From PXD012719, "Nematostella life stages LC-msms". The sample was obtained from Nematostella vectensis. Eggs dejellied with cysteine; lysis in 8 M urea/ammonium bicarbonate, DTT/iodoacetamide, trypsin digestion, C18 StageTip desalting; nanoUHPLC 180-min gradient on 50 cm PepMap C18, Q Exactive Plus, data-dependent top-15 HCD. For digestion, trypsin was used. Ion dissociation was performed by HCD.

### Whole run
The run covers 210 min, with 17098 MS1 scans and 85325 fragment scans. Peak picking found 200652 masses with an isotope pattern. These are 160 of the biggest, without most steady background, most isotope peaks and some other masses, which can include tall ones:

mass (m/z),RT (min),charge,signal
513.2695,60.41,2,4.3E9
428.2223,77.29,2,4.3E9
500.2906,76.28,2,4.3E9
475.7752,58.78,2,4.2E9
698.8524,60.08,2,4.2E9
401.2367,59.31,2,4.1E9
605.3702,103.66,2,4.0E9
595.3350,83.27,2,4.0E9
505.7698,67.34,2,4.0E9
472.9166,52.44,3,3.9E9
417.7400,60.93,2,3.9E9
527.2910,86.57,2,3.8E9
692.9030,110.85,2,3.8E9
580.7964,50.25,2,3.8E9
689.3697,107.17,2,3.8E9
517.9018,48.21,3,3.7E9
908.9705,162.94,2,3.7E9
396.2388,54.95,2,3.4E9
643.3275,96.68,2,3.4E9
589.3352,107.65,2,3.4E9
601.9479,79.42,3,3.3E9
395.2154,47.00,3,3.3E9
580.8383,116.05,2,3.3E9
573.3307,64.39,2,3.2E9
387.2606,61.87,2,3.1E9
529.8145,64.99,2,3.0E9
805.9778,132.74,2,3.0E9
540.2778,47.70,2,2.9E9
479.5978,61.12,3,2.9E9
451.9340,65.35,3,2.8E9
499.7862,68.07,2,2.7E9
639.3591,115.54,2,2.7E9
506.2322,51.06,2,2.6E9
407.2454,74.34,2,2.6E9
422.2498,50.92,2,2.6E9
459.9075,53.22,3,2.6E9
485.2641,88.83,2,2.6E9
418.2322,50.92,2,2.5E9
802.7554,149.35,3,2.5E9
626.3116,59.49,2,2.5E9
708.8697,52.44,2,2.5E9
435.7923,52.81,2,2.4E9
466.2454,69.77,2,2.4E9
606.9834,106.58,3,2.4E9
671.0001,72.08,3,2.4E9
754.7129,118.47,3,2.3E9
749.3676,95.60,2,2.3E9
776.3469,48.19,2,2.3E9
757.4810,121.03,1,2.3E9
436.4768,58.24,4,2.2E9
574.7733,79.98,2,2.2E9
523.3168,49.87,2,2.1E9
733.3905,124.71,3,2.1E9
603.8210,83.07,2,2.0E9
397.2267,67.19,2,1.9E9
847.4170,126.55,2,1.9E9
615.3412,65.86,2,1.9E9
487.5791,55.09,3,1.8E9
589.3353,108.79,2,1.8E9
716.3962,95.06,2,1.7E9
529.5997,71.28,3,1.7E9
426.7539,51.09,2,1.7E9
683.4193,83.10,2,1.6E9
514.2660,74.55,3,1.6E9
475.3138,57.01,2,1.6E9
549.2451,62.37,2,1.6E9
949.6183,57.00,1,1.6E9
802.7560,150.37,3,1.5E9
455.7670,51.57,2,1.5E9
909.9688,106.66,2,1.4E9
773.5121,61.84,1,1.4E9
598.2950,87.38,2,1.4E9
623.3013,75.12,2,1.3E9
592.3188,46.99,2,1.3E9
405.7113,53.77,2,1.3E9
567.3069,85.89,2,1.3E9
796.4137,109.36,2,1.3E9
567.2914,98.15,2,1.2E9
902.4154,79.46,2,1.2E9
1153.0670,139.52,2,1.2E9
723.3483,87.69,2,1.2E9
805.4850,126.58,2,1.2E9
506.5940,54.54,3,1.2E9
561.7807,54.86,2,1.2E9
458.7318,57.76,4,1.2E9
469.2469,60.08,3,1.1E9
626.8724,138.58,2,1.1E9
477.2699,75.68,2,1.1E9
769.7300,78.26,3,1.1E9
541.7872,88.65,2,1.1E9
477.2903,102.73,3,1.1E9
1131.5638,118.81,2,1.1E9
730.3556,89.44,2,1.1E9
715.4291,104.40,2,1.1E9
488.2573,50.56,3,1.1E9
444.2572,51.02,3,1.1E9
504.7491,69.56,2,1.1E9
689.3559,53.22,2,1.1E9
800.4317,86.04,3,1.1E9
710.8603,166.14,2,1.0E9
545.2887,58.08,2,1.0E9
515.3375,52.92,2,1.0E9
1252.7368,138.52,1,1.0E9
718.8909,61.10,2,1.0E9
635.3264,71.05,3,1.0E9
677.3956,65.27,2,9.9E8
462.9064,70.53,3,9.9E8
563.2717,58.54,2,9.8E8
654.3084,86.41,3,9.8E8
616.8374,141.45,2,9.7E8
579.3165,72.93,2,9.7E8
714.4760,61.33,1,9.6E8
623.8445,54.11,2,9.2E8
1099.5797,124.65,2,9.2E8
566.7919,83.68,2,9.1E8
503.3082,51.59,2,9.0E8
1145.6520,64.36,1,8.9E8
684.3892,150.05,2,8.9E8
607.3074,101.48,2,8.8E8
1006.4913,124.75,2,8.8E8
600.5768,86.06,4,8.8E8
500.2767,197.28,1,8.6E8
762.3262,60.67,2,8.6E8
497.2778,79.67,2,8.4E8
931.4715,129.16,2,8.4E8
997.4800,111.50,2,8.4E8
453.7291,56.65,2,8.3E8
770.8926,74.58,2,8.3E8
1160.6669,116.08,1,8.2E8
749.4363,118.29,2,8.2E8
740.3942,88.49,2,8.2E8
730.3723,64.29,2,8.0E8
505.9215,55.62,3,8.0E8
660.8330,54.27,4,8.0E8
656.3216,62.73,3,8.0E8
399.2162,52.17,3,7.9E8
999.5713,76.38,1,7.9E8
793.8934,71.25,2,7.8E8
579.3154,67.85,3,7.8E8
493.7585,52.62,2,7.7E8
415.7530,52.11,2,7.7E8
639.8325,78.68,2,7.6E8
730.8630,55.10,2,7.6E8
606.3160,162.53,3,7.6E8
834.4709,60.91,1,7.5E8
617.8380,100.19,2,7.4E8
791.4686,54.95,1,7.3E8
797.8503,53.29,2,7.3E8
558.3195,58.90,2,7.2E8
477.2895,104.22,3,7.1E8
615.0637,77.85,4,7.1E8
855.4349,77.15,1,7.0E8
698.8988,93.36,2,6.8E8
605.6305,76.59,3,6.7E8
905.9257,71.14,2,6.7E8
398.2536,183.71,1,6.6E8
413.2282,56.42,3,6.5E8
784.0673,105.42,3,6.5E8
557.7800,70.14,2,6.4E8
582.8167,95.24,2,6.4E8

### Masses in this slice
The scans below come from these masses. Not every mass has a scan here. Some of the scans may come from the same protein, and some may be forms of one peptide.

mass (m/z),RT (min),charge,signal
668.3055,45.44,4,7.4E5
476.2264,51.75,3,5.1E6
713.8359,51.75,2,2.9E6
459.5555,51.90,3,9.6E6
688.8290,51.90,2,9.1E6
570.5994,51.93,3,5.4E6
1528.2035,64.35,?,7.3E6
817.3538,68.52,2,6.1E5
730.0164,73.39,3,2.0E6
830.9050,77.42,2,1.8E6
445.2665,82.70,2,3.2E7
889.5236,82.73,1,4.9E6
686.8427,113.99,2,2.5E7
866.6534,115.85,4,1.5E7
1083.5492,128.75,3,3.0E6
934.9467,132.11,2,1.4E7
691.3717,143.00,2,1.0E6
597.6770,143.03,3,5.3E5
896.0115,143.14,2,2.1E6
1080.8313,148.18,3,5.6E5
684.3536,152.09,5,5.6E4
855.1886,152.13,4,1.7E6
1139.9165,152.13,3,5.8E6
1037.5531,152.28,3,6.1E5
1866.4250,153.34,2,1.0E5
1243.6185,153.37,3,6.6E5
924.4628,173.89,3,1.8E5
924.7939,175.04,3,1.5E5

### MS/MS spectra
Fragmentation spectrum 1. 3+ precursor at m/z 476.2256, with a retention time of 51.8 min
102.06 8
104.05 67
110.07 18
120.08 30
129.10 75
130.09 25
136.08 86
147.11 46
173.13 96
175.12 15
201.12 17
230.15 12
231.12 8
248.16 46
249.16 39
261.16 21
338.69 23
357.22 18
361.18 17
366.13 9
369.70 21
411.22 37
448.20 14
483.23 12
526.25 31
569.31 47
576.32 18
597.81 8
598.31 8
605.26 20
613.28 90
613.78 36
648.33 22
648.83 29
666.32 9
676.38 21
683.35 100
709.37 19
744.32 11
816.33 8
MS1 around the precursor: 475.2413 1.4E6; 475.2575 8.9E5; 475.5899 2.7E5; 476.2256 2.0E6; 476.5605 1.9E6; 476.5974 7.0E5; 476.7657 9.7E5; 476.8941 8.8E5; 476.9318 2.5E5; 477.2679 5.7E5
Sequence: SIRPDNMSDYTK
Chance of being right: 99%
Explained peaks:
147.11  y1+ +K
248.16  y2+ +T
411.22  y3+ +Y
526.25  y4+ +D
613.28  y5+ +S
744.32  y6+ +M
613.78  y10++
201.12  b2+ +SI
357.22  b3+ +R
569.31  b5+ +PD
683.35  b6+ +N
129.10  y1-H2O+
130.09  y1-NH3+
230.15  y2-H2O+
605.26  y10-NH3++
666.32  b6-NH3+
173.13  a2+
366.13  int. SDY
483.23  int. RPDN
104.05  immonium M
136.08  immonium Y

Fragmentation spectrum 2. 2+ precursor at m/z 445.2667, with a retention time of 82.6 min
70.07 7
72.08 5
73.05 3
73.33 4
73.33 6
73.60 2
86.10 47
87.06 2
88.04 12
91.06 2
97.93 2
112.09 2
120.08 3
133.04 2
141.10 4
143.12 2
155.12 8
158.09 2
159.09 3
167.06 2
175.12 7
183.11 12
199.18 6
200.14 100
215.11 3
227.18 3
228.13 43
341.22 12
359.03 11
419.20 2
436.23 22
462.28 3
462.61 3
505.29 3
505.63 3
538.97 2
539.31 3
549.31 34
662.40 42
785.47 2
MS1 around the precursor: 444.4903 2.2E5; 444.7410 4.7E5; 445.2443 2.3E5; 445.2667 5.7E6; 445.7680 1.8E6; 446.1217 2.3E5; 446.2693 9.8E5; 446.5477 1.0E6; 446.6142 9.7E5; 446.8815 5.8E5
Sequence: NIIIGFGR
Chance of being right: 98%
Explained peaks:
175.12  y1+ +R
436.23  y4+ +GFG
549.31  y5+ +I
662.40  y6+ +I
228.13  b2+ +NI
341.22  b3+ +I
158.09  y1-NH3+
215.11  y2-NH3+
419.20  y4-NH3+
87.06  a1+
200.14  a2+
199.18  int. II-CO
227.18  int. II
86.10  immonium L/I
112.09  immonium R-NH3
120.08  immonium F

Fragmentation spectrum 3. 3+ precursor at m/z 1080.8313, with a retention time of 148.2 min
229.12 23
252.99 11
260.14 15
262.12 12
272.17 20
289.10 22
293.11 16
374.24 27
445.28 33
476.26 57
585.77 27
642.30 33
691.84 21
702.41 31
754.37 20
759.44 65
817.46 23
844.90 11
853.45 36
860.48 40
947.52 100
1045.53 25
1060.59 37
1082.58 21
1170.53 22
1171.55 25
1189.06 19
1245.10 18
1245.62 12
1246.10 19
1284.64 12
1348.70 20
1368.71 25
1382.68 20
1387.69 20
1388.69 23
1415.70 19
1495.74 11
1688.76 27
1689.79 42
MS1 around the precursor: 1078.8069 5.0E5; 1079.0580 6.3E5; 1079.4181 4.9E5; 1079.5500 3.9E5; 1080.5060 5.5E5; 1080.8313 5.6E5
Sequence: FNVGEDC[Carbamidomethyl]PVFDGLYEFC[Carbamidomethyl]QLSTGGSIAGAVK selected as M+3
Chance of being right: 70%
Not ruled out: FN[Deamidated]VGEDC[Carbamidomethyl]PVFDGLYEFC[Carbamidomethyl]QLSTGGSIAGAVK selected as M+2 [15%]
The 1 Da shift has two readings: isotope or deamidation.
Explained peaks under the best match:
374.24  y4+
445.28  y5+ +A
702.41  y8+ +GSI
759.44  y9+ +G
860.48  y10+ +T
947.52  y11+ +S
1060.59  y12+ +L
1348.70  y14+ +C[Carbamidomethyl]Q
1495.74  y15+ +F
262.12  b2+ +FN

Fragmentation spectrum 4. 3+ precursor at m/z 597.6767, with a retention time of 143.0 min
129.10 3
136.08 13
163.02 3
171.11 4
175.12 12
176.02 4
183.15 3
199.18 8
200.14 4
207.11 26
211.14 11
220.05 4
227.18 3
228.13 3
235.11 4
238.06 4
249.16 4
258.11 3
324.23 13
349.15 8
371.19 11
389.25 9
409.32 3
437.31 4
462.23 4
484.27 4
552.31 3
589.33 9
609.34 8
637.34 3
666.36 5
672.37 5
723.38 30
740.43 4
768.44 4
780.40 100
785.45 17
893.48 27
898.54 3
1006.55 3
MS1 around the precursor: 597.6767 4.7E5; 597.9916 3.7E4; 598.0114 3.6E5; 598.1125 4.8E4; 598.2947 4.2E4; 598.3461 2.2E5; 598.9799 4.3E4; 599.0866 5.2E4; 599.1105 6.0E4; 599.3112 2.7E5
Sequence: SFNLPLLILGGGGYTIR
Chance of being right: 99%
Explained peaks:
175.12  y1+ +R
389.25  y3+ +TI
552.31  y4+ +Y
609.34  y5+ +G
666.36  y6+ +G
723.38  y7+ +G
780.40  y8+ +G
893.48  y9+ +L
235.11  b2+ +SF
349.15  b3+ +N
462.23  b4+ +L
672.37  b6+ +PL
785.45  b7+ +L
898.54  b8+ +I
768.44  b7-NH3+
207.11  a2+
171.11  int. LG
183.15  int. LP-CO
199.18  int. LL-CO
200.14  int. NL-CO
211.14  int. LP
227.18  int. LL
228.13  int. NL
324.23  int. LPL
437.31  int. LPLL
136.08  immonium Y

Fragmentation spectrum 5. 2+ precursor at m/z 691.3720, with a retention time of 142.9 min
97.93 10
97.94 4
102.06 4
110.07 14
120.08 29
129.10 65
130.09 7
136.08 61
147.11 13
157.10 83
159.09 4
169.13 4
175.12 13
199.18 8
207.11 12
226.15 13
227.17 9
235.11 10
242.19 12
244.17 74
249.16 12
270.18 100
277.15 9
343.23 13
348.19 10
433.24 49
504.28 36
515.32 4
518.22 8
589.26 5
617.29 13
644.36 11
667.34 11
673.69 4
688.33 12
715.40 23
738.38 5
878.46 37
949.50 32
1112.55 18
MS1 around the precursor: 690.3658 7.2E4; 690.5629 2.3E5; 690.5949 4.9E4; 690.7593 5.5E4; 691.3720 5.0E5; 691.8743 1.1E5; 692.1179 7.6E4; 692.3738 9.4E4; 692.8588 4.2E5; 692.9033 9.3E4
Sequence: [Carbamyl]-LLYAYAEATVPK
Chance of being right: 90%
Explained peaks:
147.11  y1+ +K
244.17  y2+ +P
343.23  y3+ +V
515.32  y5+ +AT
644.36  y6+ +E
715.40  y7+ +A
878.46  y8+ +Y
949.50  y9+ +A
1112.55  y10+ +Y
157.10  b1+ +[Carbamyl]-L
270.18  b2+ +L
433.24  b3+ +Y
504.28  b4+ +A
667.34  b5+ +Y
738.38  b6+ +A
130.09  y1-NH3+
226.15  y2-H2O+
129.10  a1+
242.19  a2+
207.11  int. YA-CO
235.11  int. YA
249.16  int. LY-CO
277.15  int. LY
348.19  int. LYA
102.06  immonium E
136.08  immonium Y

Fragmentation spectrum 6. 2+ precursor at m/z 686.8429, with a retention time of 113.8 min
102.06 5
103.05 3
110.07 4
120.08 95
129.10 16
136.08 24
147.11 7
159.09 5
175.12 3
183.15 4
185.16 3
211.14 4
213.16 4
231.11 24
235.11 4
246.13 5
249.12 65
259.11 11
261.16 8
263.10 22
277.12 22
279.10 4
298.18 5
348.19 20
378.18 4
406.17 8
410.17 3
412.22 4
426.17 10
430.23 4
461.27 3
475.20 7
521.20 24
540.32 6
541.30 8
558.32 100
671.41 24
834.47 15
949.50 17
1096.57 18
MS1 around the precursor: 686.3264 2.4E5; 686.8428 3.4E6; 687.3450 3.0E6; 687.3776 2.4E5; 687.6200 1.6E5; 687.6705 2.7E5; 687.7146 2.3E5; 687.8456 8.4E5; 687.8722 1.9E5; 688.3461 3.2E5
Sequence: EFFDYLPLSNK
Chance of being right: 99%
Explained peaks:
147.11  y1+ +K
261.16  y2+ +N
348.19  y3+ +S
461.27  y4+ +L
558.32  y5+ +P
671.41  y6+ +L
834.47  y7+ +Y
949.50  y8+ +D
1096.57  y9+ +F
277.12  b2+ +EF
129.10  y1-H2O+
540.32  y5-H2O+
541.30  y5-NH3+
259.11  b2-H2O+
406.17  b3-H2O+
521.20  b4-H2O+
102.06  a1+
249.12  a2+
183.15  int. LP-CO
211.14  int. LP
235.11  int. FD-CO
263.10  int. FD
279.10  int. DY
298.18  int. PLS
410.17  int. FFD
412.22  int. PLSN
426.17  int. FDY
120.08  immonium F
136.08  immonium Y

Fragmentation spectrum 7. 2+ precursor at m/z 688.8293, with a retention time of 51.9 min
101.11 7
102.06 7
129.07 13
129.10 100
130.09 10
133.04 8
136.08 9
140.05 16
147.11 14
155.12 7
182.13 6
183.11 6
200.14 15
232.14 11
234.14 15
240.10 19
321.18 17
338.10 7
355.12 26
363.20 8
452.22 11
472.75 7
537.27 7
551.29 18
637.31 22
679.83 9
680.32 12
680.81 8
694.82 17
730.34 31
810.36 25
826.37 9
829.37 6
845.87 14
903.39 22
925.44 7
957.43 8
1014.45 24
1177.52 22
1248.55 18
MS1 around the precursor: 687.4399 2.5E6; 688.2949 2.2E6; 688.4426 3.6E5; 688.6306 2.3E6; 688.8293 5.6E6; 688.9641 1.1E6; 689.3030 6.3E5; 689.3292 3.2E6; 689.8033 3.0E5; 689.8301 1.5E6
Sequence: KAYGGAYDVMSSK
Chance of being right: 99%
Explained peaks:
147.11  y1+ +K
234.14  y2+ +S
321.18  y3+ +S
452.22  y4+ +M
551.29  y5+ +V
829.37  y7+ +YD
957.43  y9+ +GA
1014.45  y10+ +G
1177.52  y11+ +Y
1248.55  y12+ +A
200.14  b2+ +KA
363.20  b3+ +Y
826.37  b8+
925.44  b9+ +V
129.10  y1-H2O+
130.09  y1-NH3+
182.13  b2-H2O+
183.11  b2-NH3+
101.11  a1+
679.83  precursor-H2O++
680.32  precursor-NH3++
129.07  int. GA
136.08  immonium Y

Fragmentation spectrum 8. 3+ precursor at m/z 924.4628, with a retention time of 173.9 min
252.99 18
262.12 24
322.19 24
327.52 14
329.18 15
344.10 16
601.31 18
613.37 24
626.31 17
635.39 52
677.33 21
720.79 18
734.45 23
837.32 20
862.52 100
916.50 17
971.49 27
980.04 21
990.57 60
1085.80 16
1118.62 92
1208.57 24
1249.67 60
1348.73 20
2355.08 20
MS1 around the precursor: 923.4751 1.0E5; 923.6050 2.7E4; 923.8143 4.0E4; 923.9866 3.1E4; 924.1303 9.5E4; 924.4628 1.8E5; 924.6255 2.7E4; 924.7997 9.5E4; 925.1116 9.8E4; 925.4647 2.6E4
Sequence: GDFNYAWPTAEVAVMGAQGAVSIIFR selected as M+1
Chance of being right: 90%
Explained peaks:
322.19  y2+ +FR
635.39  y5+ +SII
734.45  y6+ +V
862.52  y8+ +GA
990.57  y9+ +Q
1118.62  y11+ +GA
1249.67  y12+ +M
1348.73  y13+ +V
837.32  b7-NH3+
262.12  int. FN

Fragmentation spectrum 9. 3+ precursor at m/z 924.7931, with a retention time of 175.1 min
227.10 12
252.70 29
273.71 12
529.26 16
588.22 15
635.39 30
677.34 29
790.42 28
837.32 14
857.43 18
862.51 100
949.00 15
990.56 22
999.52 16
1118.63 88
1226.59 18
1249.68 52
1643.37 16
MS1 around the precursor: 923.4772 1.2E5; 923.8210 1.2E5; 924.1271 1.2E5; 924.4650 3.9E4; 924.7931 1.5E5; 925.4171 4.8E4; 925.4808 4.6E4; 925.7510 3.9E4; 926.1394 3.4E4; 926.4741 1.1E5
Sequence: GDFNYAWPTAEVAVMGAQGAVSIIFR selected as M+2
Chance of being right: 55%
Not ruled out: GDFN[Deamidated]YAWPTAEVAVMGAQGAVSIIFR selected as M+1 [5%]
The 1 Da shift has two readings: isotope or deamidation.
Explained peaks under the best match:
635.39  y5+
862.51  y8+ +GAV
990.56  y9+ +Q
1118.63  y11+ +GA
1249.68  y12+ +M
837.32  b7-NH3+

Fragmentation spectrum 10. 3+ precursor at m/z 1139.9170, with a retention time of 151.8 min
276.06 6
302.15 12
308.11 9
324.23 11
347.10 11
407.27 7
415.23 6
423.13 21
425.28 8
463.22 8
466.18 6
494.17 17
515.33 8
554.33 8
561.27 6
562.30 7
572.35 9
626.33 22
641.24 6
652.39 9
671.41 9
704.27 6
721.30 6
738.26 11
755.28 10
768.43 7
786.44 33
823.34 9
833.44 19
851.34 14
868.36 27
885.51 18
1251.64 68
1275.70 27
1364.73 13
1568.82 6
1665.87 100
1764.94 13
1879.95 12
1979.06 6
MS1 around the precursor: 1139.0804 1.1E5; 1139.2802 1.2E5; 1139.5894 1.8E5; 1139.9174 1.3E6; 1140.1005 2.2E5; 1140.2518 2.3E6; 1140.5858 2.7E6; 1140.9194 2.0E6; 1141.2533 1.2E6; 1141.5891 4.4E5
Sequence: FC[Carbamidomethyl]DAFNIPIITFVDVPGFLPGTSQEHGGIIR
Chance of being right: 99%
Explained peaks:
515.33  y5+
652.39  y6+ +H
1251.64  y12+
626.33  y12++
1364.73  y13+ +L
1568.82  y15+ +GF
1665.87  y16+ +P
833.44  y16++
1764.94  y17+ +V
1879.95  y18+ +D
1979.06  y19+ +V
1275.70  y24++
308.11  b2+ +FC[Carbamidomethyl]
423.13  b3+ +D
494.17  b4+ +A
641.24  b5+ +F
755.28  b6+ +N
868.36  b7+ +I
738.26  b6-NH3+
851.34  b7-NH3+
466.18  a4+
276.06  int. C[Carbamidomethyl]D
302.15  int. PGF
324.23  int. IPI
347.10  int. C[Carbamidomethyl]DA
415.23  int. PGFL
425.28  int. PIIT
463.22  int. TFVD
572.35  int. PIITF
671.41  int. PIITFV

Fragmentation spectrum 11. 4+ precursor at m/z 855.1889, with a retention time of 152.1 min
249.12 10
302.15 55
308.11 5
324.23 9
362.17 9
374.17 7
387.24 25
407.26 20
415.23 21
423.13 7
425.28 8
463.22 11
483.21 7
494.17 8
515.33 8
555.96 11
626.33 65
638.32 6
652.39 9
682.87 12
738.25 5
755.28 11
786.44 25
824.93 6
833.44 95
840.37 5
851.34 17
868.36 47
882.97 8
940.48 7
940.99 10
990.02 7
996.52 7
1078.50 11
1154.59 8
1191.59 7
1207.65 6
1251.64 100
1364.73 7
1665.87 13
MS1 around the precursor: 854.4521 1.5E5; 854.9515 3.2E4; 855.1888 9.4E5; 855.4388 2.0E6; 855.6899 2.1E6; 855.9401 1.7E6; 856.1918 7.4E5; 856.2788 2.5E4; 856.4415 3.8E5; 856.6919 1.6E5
The same neutral mass as scan 10, at another charge and at about the same time. The peaks in common include that scan's b7+, y5+, y6+, y12+, y12++, y13+, y16+ and y16++.
Sequence: FC[Carbamidomethyl]DAFNIPIITFVDVPGFLPGTSQEHGGIIR
Chance of being right: 99%
Explained peaks:
515.33  y5+
652.39  y6+ +H
996.52  y9+ +SQE
1154.59  y11+ +GT
1251.64  y12+ +P
626.33  y12++
1364.73  y13+ +L
682.87  y13++
1665.87  y16+ +PGF
833.44  y16++
555.96  y16+++
882.97  y17++ +V
940.48  y18++ +D
990.02  y19++ +V
308.11  b2+ +FC[Carbamidomethyl]
423.13  b3+ +D
494.17  b4+ +A
755.28  b6+ +FN
868.36  b7+ +I
1078.50  b9+ +PI
1191.59  b10+ +I
824.93  y16-NH3++
738.25  b6-NH3+
851.34  b7-NH3+
840.37  a7+
249.12  int. TF
302.15  int. PGF
324.23  int. IPI
362.17  int. FVD
415.23  int. PGFL
425.28  int. PIIT
463.22  int. TFVD
940.99  y18++ M+1

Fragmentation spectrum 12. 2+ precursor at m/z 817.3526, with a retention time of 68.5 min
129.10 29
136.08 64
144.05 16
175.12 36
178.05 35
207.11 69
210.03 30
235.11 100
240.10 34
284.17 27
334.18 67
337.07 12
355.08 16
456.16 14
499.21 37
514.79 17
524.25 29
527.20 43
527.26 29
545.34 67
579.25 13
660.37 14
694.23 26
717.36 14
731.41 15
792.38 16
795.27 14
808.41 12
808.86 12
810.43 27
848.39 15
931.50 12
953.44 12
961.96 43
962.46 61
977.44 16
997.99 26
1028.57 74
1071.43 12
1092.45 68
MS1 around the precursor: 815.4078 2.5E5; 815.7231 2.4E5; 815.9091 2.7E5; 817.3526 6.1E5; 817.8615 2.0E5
Sequence: EQGNIDEMNAEIDR
Chance of being right: 85%
Explained peaks:
175.12  y1+ +R
717.36  y6+
848.39  y7+ +M
977.44  y8+ +E
1092.45  y9+ +D
240.10  b2-H2O+
524.25  b5-H2O+

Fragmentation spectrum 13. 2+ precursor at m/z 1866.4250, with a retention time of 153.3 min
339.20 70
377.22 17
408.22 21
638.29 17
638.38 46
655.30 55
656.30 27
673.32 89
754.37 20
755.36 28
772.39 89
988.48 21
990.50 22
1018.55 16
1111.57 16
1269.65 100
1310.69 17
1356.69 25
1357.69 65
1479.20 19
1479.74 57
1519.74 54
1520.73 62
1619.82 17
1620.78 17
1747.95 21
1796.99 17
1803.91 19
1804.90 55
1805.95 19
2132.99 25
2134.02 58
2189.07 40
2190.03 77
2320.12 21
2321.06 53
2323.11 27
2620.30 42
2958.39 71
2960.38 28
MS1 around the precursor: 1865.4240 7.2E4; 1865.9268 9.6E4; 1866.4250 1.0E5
Sequence: NVESSGVVPQISLVMGPC[Carbamidomethyl]AGGAVYSPAITDFTFMVK selected as M+3
Chance of being right: 85%
Explained peaks:
377.22  y3+ +MVK
988.48  y8+
1269.65  y11+ +PAI
1356.69  y12+ +S
1519.74  y13+ +Y
1803.91  y17+
2189.07  y21+
2320.12  y22+ +M
673.32  b7+
772.39  b8+ +V
1310.69  b13+
1357.69  y26-H2O++
655.30  b7-H2O+
656.30  b7-NH3+
754.37  b8-H2O+
755.36  b8-NH3+
339.20  int. PQI
638.38  int. PQISLV
1804.90  y17+ M+1

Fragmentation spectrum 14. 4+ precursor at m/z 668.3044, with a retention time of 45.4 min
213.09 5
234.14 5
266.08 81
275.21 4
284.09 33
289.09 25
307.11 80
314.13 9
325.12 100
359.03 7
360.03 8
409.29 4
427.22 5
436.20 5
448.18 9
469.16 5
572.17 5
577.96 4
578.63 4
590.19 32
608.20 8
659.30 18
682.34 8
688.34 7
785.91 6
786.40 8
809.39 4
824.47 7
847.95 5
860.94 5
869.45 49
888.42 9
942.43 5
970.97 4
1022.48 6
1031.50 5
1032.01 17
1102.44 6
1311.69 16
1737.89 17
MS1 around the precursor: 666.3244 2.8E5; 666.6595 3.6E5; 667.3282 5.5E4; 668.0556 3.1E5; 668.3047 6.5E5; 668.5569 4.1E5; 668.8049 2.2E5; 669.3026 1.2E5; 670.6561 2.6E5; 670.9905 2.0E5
Sequence: not identified

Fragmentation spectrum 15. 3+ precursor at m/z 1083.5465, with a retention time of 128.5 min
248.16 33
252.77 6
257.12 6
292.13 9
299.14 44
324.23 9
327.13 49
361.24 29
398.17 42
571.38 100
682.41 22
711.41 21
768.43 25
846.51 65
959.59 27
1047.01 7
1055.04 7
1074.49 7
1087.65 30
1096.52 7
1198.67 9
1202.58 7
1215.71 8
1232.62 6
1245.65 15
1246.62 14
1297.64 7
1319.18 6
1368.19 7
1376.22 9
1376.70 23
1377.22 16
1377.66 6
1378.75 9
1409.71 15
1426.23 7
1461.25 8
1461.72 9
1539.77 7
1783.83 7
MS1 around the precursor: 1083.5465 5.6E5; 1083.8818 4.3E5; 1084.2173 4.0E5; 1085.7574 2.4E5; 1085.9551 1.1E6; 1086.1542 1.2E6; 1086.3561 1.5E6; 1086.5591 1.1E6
Sequence: YYAVN[Deamidated]FPLRDGIEDESYQQIFQPIITK
Chance of being right: 80%
Not ruled out: YYAVNFPLRDGIEDESYQQIFQPIITK selected as M+1 [15%]
The 1 Da shift has two readings: isotope or deamidation.
Explained peaks under the best match:
248.16  y2+ +TK
361.24  y3+ +I
571.38  y5+ +PI
846.51  y7+ +FQ
959.59  y8+ +I
1087.65  y9+ +Q
1215.71  y10+ +Q
1245.65  y21++
1319.18  y22++ +F
1376.70  y23++ +N[Deamidated]
1426.23  y24++ +V
327.13  b2+ +YY
398.17  b3+ +A
1297.64  b11+
1539.77  b13+ +IE
1783.83  b15+ +DE
682.41  y6-NH3+
1198.67  y10-NH3+
1368.19  y23-NH3++
299.14  a2+
257.12  int. QQ
292.13  int. YQ
324.23  int. PII

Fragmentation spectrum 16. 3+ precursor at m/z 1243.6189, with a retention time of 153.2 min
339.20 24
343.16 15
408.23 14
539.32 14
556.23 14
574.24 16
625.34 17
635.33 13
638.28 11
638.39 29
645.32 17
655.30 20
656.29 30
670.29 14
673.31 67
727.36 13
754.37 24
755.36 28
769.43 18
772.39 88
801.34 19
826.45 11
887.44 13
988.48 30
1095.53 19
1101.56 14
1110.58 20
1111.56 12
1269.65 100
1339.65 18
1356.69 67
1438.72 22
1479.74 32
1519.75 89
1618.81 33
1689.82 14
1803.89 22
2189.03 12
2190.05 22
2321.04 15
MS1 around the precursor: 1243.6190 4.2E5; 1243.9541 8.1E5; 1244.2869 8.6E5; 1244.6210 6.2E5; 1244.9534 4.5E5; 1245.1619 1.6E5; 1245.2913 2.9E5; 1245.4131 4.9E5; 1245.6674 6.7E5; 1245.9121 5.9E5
Sequence: NVESSGVVPQISLVMGPC[Carbamidomethyl]AGGAVYSPAITDFTFMVK
Chance of being right: 90%
Explained peaks:
625.34  y5+
887.44  y7+ +DF
988.48  y8+ +T
1101.56  y9+ +I
1269.65  y11+ +PA
635.33  y11++
1356.69  y12+ +S
1519.75  y13+ +Y
1618.81  y14+ +V
1803.89  y17+ +GGA
2189.03  y21+
343.16  b3+ +NVE
574.24  b6+ +SSG
673.31  b7+ +V
772.39  b8+ +V
1110.58  b11+ +PQI
1339.65  y12-NH3+
556.23  b6-H2O+
655.30  b7-H2O+
656.29  b7-NH3+
754.37  b8-H2O+
755.36  b8-NH3+
645.32  a7+
339.20  int. PQI
539.32  int. PQISL
638.39  int. PQISLV
2190.05  y21+ M+1

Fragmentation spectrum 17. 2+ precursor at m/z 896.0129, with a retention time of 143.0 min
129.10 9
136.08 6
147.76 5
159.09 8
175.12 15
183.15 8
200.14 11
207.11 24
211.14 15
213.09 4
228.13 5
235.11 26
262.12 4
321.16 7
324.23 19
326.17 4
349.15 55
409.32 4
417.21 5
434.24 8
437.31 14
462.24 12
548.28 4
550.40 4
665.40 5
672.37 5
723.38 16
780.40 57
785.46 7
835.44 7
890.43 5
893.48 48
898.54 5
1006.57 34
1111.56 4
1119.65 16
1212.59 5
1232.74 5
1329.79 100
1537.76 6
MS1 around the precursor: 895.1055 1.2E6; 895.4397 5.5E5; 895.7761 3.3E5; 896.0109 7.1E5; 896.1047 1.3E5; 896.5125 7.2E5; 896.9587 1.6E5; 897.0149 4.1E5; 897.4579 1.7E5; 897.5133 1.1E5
The same neutral mass as scan 4, in a different charge state and at about the same time. The peaks in common include scan 4's b4+, b6+, b7+, b8+, y1+, y7+, y8+ and y9+.
Sequence: SFNLPLLILGGGGYTIR
Chance of being right: 99%
Explained peaks:
175.12  y1+ +R
723.38  y7+
780.40  y8+ +G
893.48  y9+ +L
1006.57  y10+ +I
1119.65  y11+ +L
1232.74  y12+ +L
1329.79  y13+ +P
665.40  y13++
235.11  b2+ +SF
349.15  b3+ +N
462.24  b4+ +L
672.37  b6+ +PL
785.46  b7+ +L
898.54  b8+ +I
207.11  a2+
321.16  a3+
434.24  a4+
183.15  int. LP-CO
200.14  int. NL-CO
211.14  int. LP
228.13  int. NL
262.12  int. FN
324.23  int. LPL
437.31  int. LPLL
550.40  int. PLLIL
136.08  immonium Y

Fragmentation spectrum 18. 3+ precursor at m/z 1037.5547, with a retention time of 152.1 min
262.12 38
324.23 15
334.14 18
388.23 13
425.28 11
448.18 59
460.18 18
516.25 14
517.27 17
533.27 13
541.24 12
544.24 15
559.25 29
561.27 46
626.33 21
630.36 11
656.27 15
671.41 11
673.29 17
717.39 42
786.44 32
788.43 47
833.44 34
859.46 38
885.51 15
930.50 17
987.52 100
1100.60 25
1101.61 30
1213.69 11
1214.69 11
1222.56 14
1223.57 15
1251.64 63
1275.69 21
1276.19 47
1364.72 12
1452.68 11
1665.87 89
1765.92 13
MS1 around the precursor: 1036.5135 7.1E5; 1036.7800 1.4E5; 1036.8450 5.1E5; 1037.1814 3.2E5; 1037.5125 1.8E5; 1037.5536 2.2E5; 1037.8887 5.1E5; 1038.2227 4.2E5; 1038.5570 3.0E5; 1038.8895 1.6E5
Relative to scan 11, this peptide measures about 307.08 Da lighter. Recurring here: that scan's y12+, y12++, y13+, y16+ and y16++. Moved by the same mass: that scan's b7+ to 561.27 (b5+ here).
Sequence: DAFNIPIITFVDVPGFLPGTSQEHGGIIR
Chance of being right: 60%
Explained peaks:
1251.64  y12+
626.33  y12++
1364.72  y13+ +L
1665.87  y16+ +PGF
833.44  y16++
1275.69  y24++
334.14  b3+ +DAF
448.18  b4+ +N
561.27  b5+ +I
544.24  b5-NH3+
533.27  a5+
324.23  int. IPI
425.28  int. PIIT
1276.19  y24++ M+1

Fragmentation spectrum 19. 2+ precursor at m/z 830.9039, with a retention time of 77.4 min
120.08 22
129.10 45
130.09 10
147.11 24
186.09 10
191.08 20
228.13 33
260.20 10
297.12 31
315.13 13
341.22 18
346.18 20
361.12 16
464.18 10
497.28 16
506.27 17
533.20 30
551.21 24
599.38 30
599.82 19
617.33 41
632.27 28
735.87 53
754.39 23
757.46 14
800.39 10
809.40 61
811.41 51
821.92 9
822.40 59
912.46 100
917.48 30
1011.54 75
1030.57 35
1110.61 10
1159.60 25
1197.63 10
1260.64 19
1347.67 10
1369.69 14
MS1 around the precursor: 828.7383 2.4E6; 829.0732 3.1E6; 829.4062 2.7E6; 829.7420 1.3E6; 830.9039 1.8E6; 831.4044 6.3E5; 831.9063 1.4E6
Sequence: [Carbamyl]-FTGDSVVTGHGTINGR
Chance of being right: 85%
Explained peaks:
346.18  y3+ +NGR
617.33  y6+ +GTI
754.39  y7+ +H
811.41  y8+ +G
912.46  y9+ +T
1011.54  y10+ +V
506.27  y10++
1110.61  y11+ +V
1197.63  y12+ +S
1369.69  y14+ +GD
735.87  y15++ +T
191.08  b1+ +[Carbamyl]-F
464.18  b4+ +TGD
551.21  b5+ +S
533.20  b5-H2O+
632.27  b6-H2O+
822.40  precursor-NH3++
228.13  int. IN
120.08  immonium F

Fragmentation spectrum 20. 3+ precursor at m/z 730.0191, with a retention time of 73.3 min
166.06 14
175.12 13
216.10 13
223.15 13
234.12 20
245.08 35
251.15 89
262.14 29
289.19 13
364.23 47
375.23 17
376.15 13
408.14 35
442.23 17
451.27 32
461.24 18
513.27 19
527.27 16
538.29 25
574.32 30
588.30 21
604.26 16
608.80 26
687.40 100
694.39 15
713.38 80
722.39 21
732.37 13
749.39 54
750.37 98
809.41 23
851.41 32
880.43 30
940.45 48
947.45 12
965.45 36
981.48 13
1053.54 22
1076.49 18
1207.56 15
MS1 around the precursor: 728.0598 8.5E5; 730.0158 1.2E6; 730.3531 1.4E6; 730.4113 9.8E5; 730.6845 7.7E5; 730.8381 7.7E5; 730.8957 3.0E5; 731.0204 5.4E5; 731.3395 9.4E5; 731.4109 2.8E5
Sequence: LHISPSNMTNQNTPDYLDK
Chance of being right: 99%
Explained peaks:
262.14  y2+ +DK
375.23  y3+ +L
538.29  y4+ +Y
750.37  y6+ +PD
851.41  y7+ +T
965.45  y8+ +N
1207.56  y10+ +NQ
251.15  b2+ +LH
364.23  b3+ +I
451.27  b4+ +S
749.39  b7+ +PSN
880.43  b8+ +M
981.48  b9+ +T
947.45  y8-H2O+
1076.49  y9-NH3+
732.37  b7-NH3+
223.15  a2+
216.10  int. TN
376.15  int. PDY
604.26  int. PDYLD

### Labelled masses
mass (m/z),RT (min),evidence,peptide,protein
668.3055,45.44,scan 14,unknown,-
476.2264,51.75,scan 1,SIRPDNMSDYTK,histone deacetylase (A7RFA3)
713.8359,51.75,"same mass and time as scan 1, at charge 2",SIRPDNMSDYTK,histone deacetylase (A7RFA3)
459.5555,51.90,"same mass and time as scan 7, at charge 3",KAYGGAYDVMSSK,"Propionyl-CoA carboxylase beta chain, mitochondrial (A7SED5)"
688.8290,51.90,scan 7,KAYGGAYDVMSSK,"Propionyl-CoA carboxylase beta chain, mitochondrial (A7SED5)"
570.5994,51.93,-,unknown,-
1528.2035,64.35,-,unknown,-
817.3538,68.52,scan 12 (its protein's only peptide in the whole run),EQGNIDEMNAEIDR,Zinc-hook domain-containing protein (A7RWC7) (rests on one peptide)
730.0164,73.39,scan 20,LHISPSNMTNQNTPDYLDK,histone deacetylase (A7RFA3)
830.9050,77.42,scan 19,[Carbamyl]-FTGDSVVTGHGTINGR,"Propionyl-CoA carboxylase beta chain, mitochondrial (A7SED5)"
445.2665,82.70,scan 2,NIIIGFGR,"Propionyl-CoA carboxylase beta chain, mitochondrial (A7SED5)"
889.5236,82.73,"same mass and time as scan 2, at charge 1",NIIIGFGR,"Propionyl-CoA carboxylase beta chain, mitochondrial (A7SED5)"
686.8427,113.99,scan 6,EFFDYLPLSNK,"Propionyl-CoA carboxylase beta chain, mitochondrial (A7SED5)"
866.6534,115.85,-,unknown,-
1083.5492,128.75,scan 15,YYAVN[Deamidated]FPLRDGIEDESYQQIFQPIITK (uncertain),histone deacetylase (A7RFA3)
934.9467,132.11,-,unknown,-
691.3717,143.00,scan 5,[Carbamyl]-LLYAYAEATVPK,"Propionyl-CoA carboxylase beta chain, mitochondrial (A7SED5)"
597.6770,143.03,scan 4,SFNLPLLILGGGGYTIR,histone deacetylase (A7RFA3)
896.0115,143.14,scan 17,SFNLPLLILGGGGYTIR,histone deacetylase (A7RFA3)
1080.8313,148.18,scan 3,FNVGEDC[Carbamidomethyl]PVFDGLYEFC[Carbamidomethyl]QLSTGGSIAGAVK selected as M+3 (uncertain),histone deacetylase (A7RFA3)
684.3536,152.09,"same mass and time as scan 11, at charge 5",FC[Carbamidomethyl]DAFNIPIITFVDVPGFLPGTSQEHGGIIR,"Propionyl-CoA carboxylase beta chain, mitochondrial (A7SED5)"
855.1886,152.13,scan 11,FC[Carbamidomethyl]DAFNIPIITFVDVPGFLPGTSQEHGGIIR,"Propionyl-CoA carboxylase beta chain, mitochondrial (A7SED5)"
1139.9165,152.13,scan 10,FC[Carbamidomethyl]DAFNIPIITFVDVPGFLPGTSQEHGGIIR,"Propionyl-CoA carboxylase beta chain, mitochondrial (A7SED5)"
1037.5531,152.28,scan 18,DAFNIPIITFVDVPGFLPGTSQEHGGIIR (uncertain),"Propionyl-CoA carboxylase beta chain, mitochondrial (A7SED5), if the peptide is right"
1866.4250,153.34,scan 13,NVESSGVVPQISLVMGPC[Carbamidomethyl]AGGAVYSPAITDFTFMVK selected as M+3,"Propionyl-CoA carboxylase beta chain, mitochondrial (A7SED5)"
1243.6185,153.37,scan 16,NVESSGVVPQISLVMGPC[Carbamidomethyl]AGGAVYSPAITDFTFMVK,"Propionyl-CoA carboxylase beta chain, mitochondrial (A7SED5)"
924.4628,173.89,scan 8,GDFNYAWPTAEVAVMGAQGAVSIIFR selected as M+1,"Propionyl-CoA carboxylase beta chain, mitochondrial (A7SED5)"
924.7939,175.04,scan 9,GDFNYAWPTAEVAVMGAQGAVSIIFR selected as M+2 (uncertain),"Propionyl-CoA carboxylase beta chain, mitochondrial (A7SED5), if the peptide is right"

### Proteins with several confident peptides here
- Scans 1, 3, 4, 15, 17 and 20: 5 peptides of histone deacetylase (NEMVEDRAFT_v1g79092, A7RFA3). These scans cover residues 79-90, 95-124, 222-248, 291-307 and 344-362 of its 442 residues.
- Scans 2, 5, 6, 7, 8, 10, 11, 13, 16 and 19: 8 peptides of Propionyl-CoA carboxylase beta chain, mitochondrial (NEMVEDRAFT_v1g188859, A7SED5). These scans cover residues 110-125, 191-226, 281-291, 347-354, 388-418, 423-434, 441-453 and 457-482 of its 547 residues. Scans 9 and 18 may belong here too.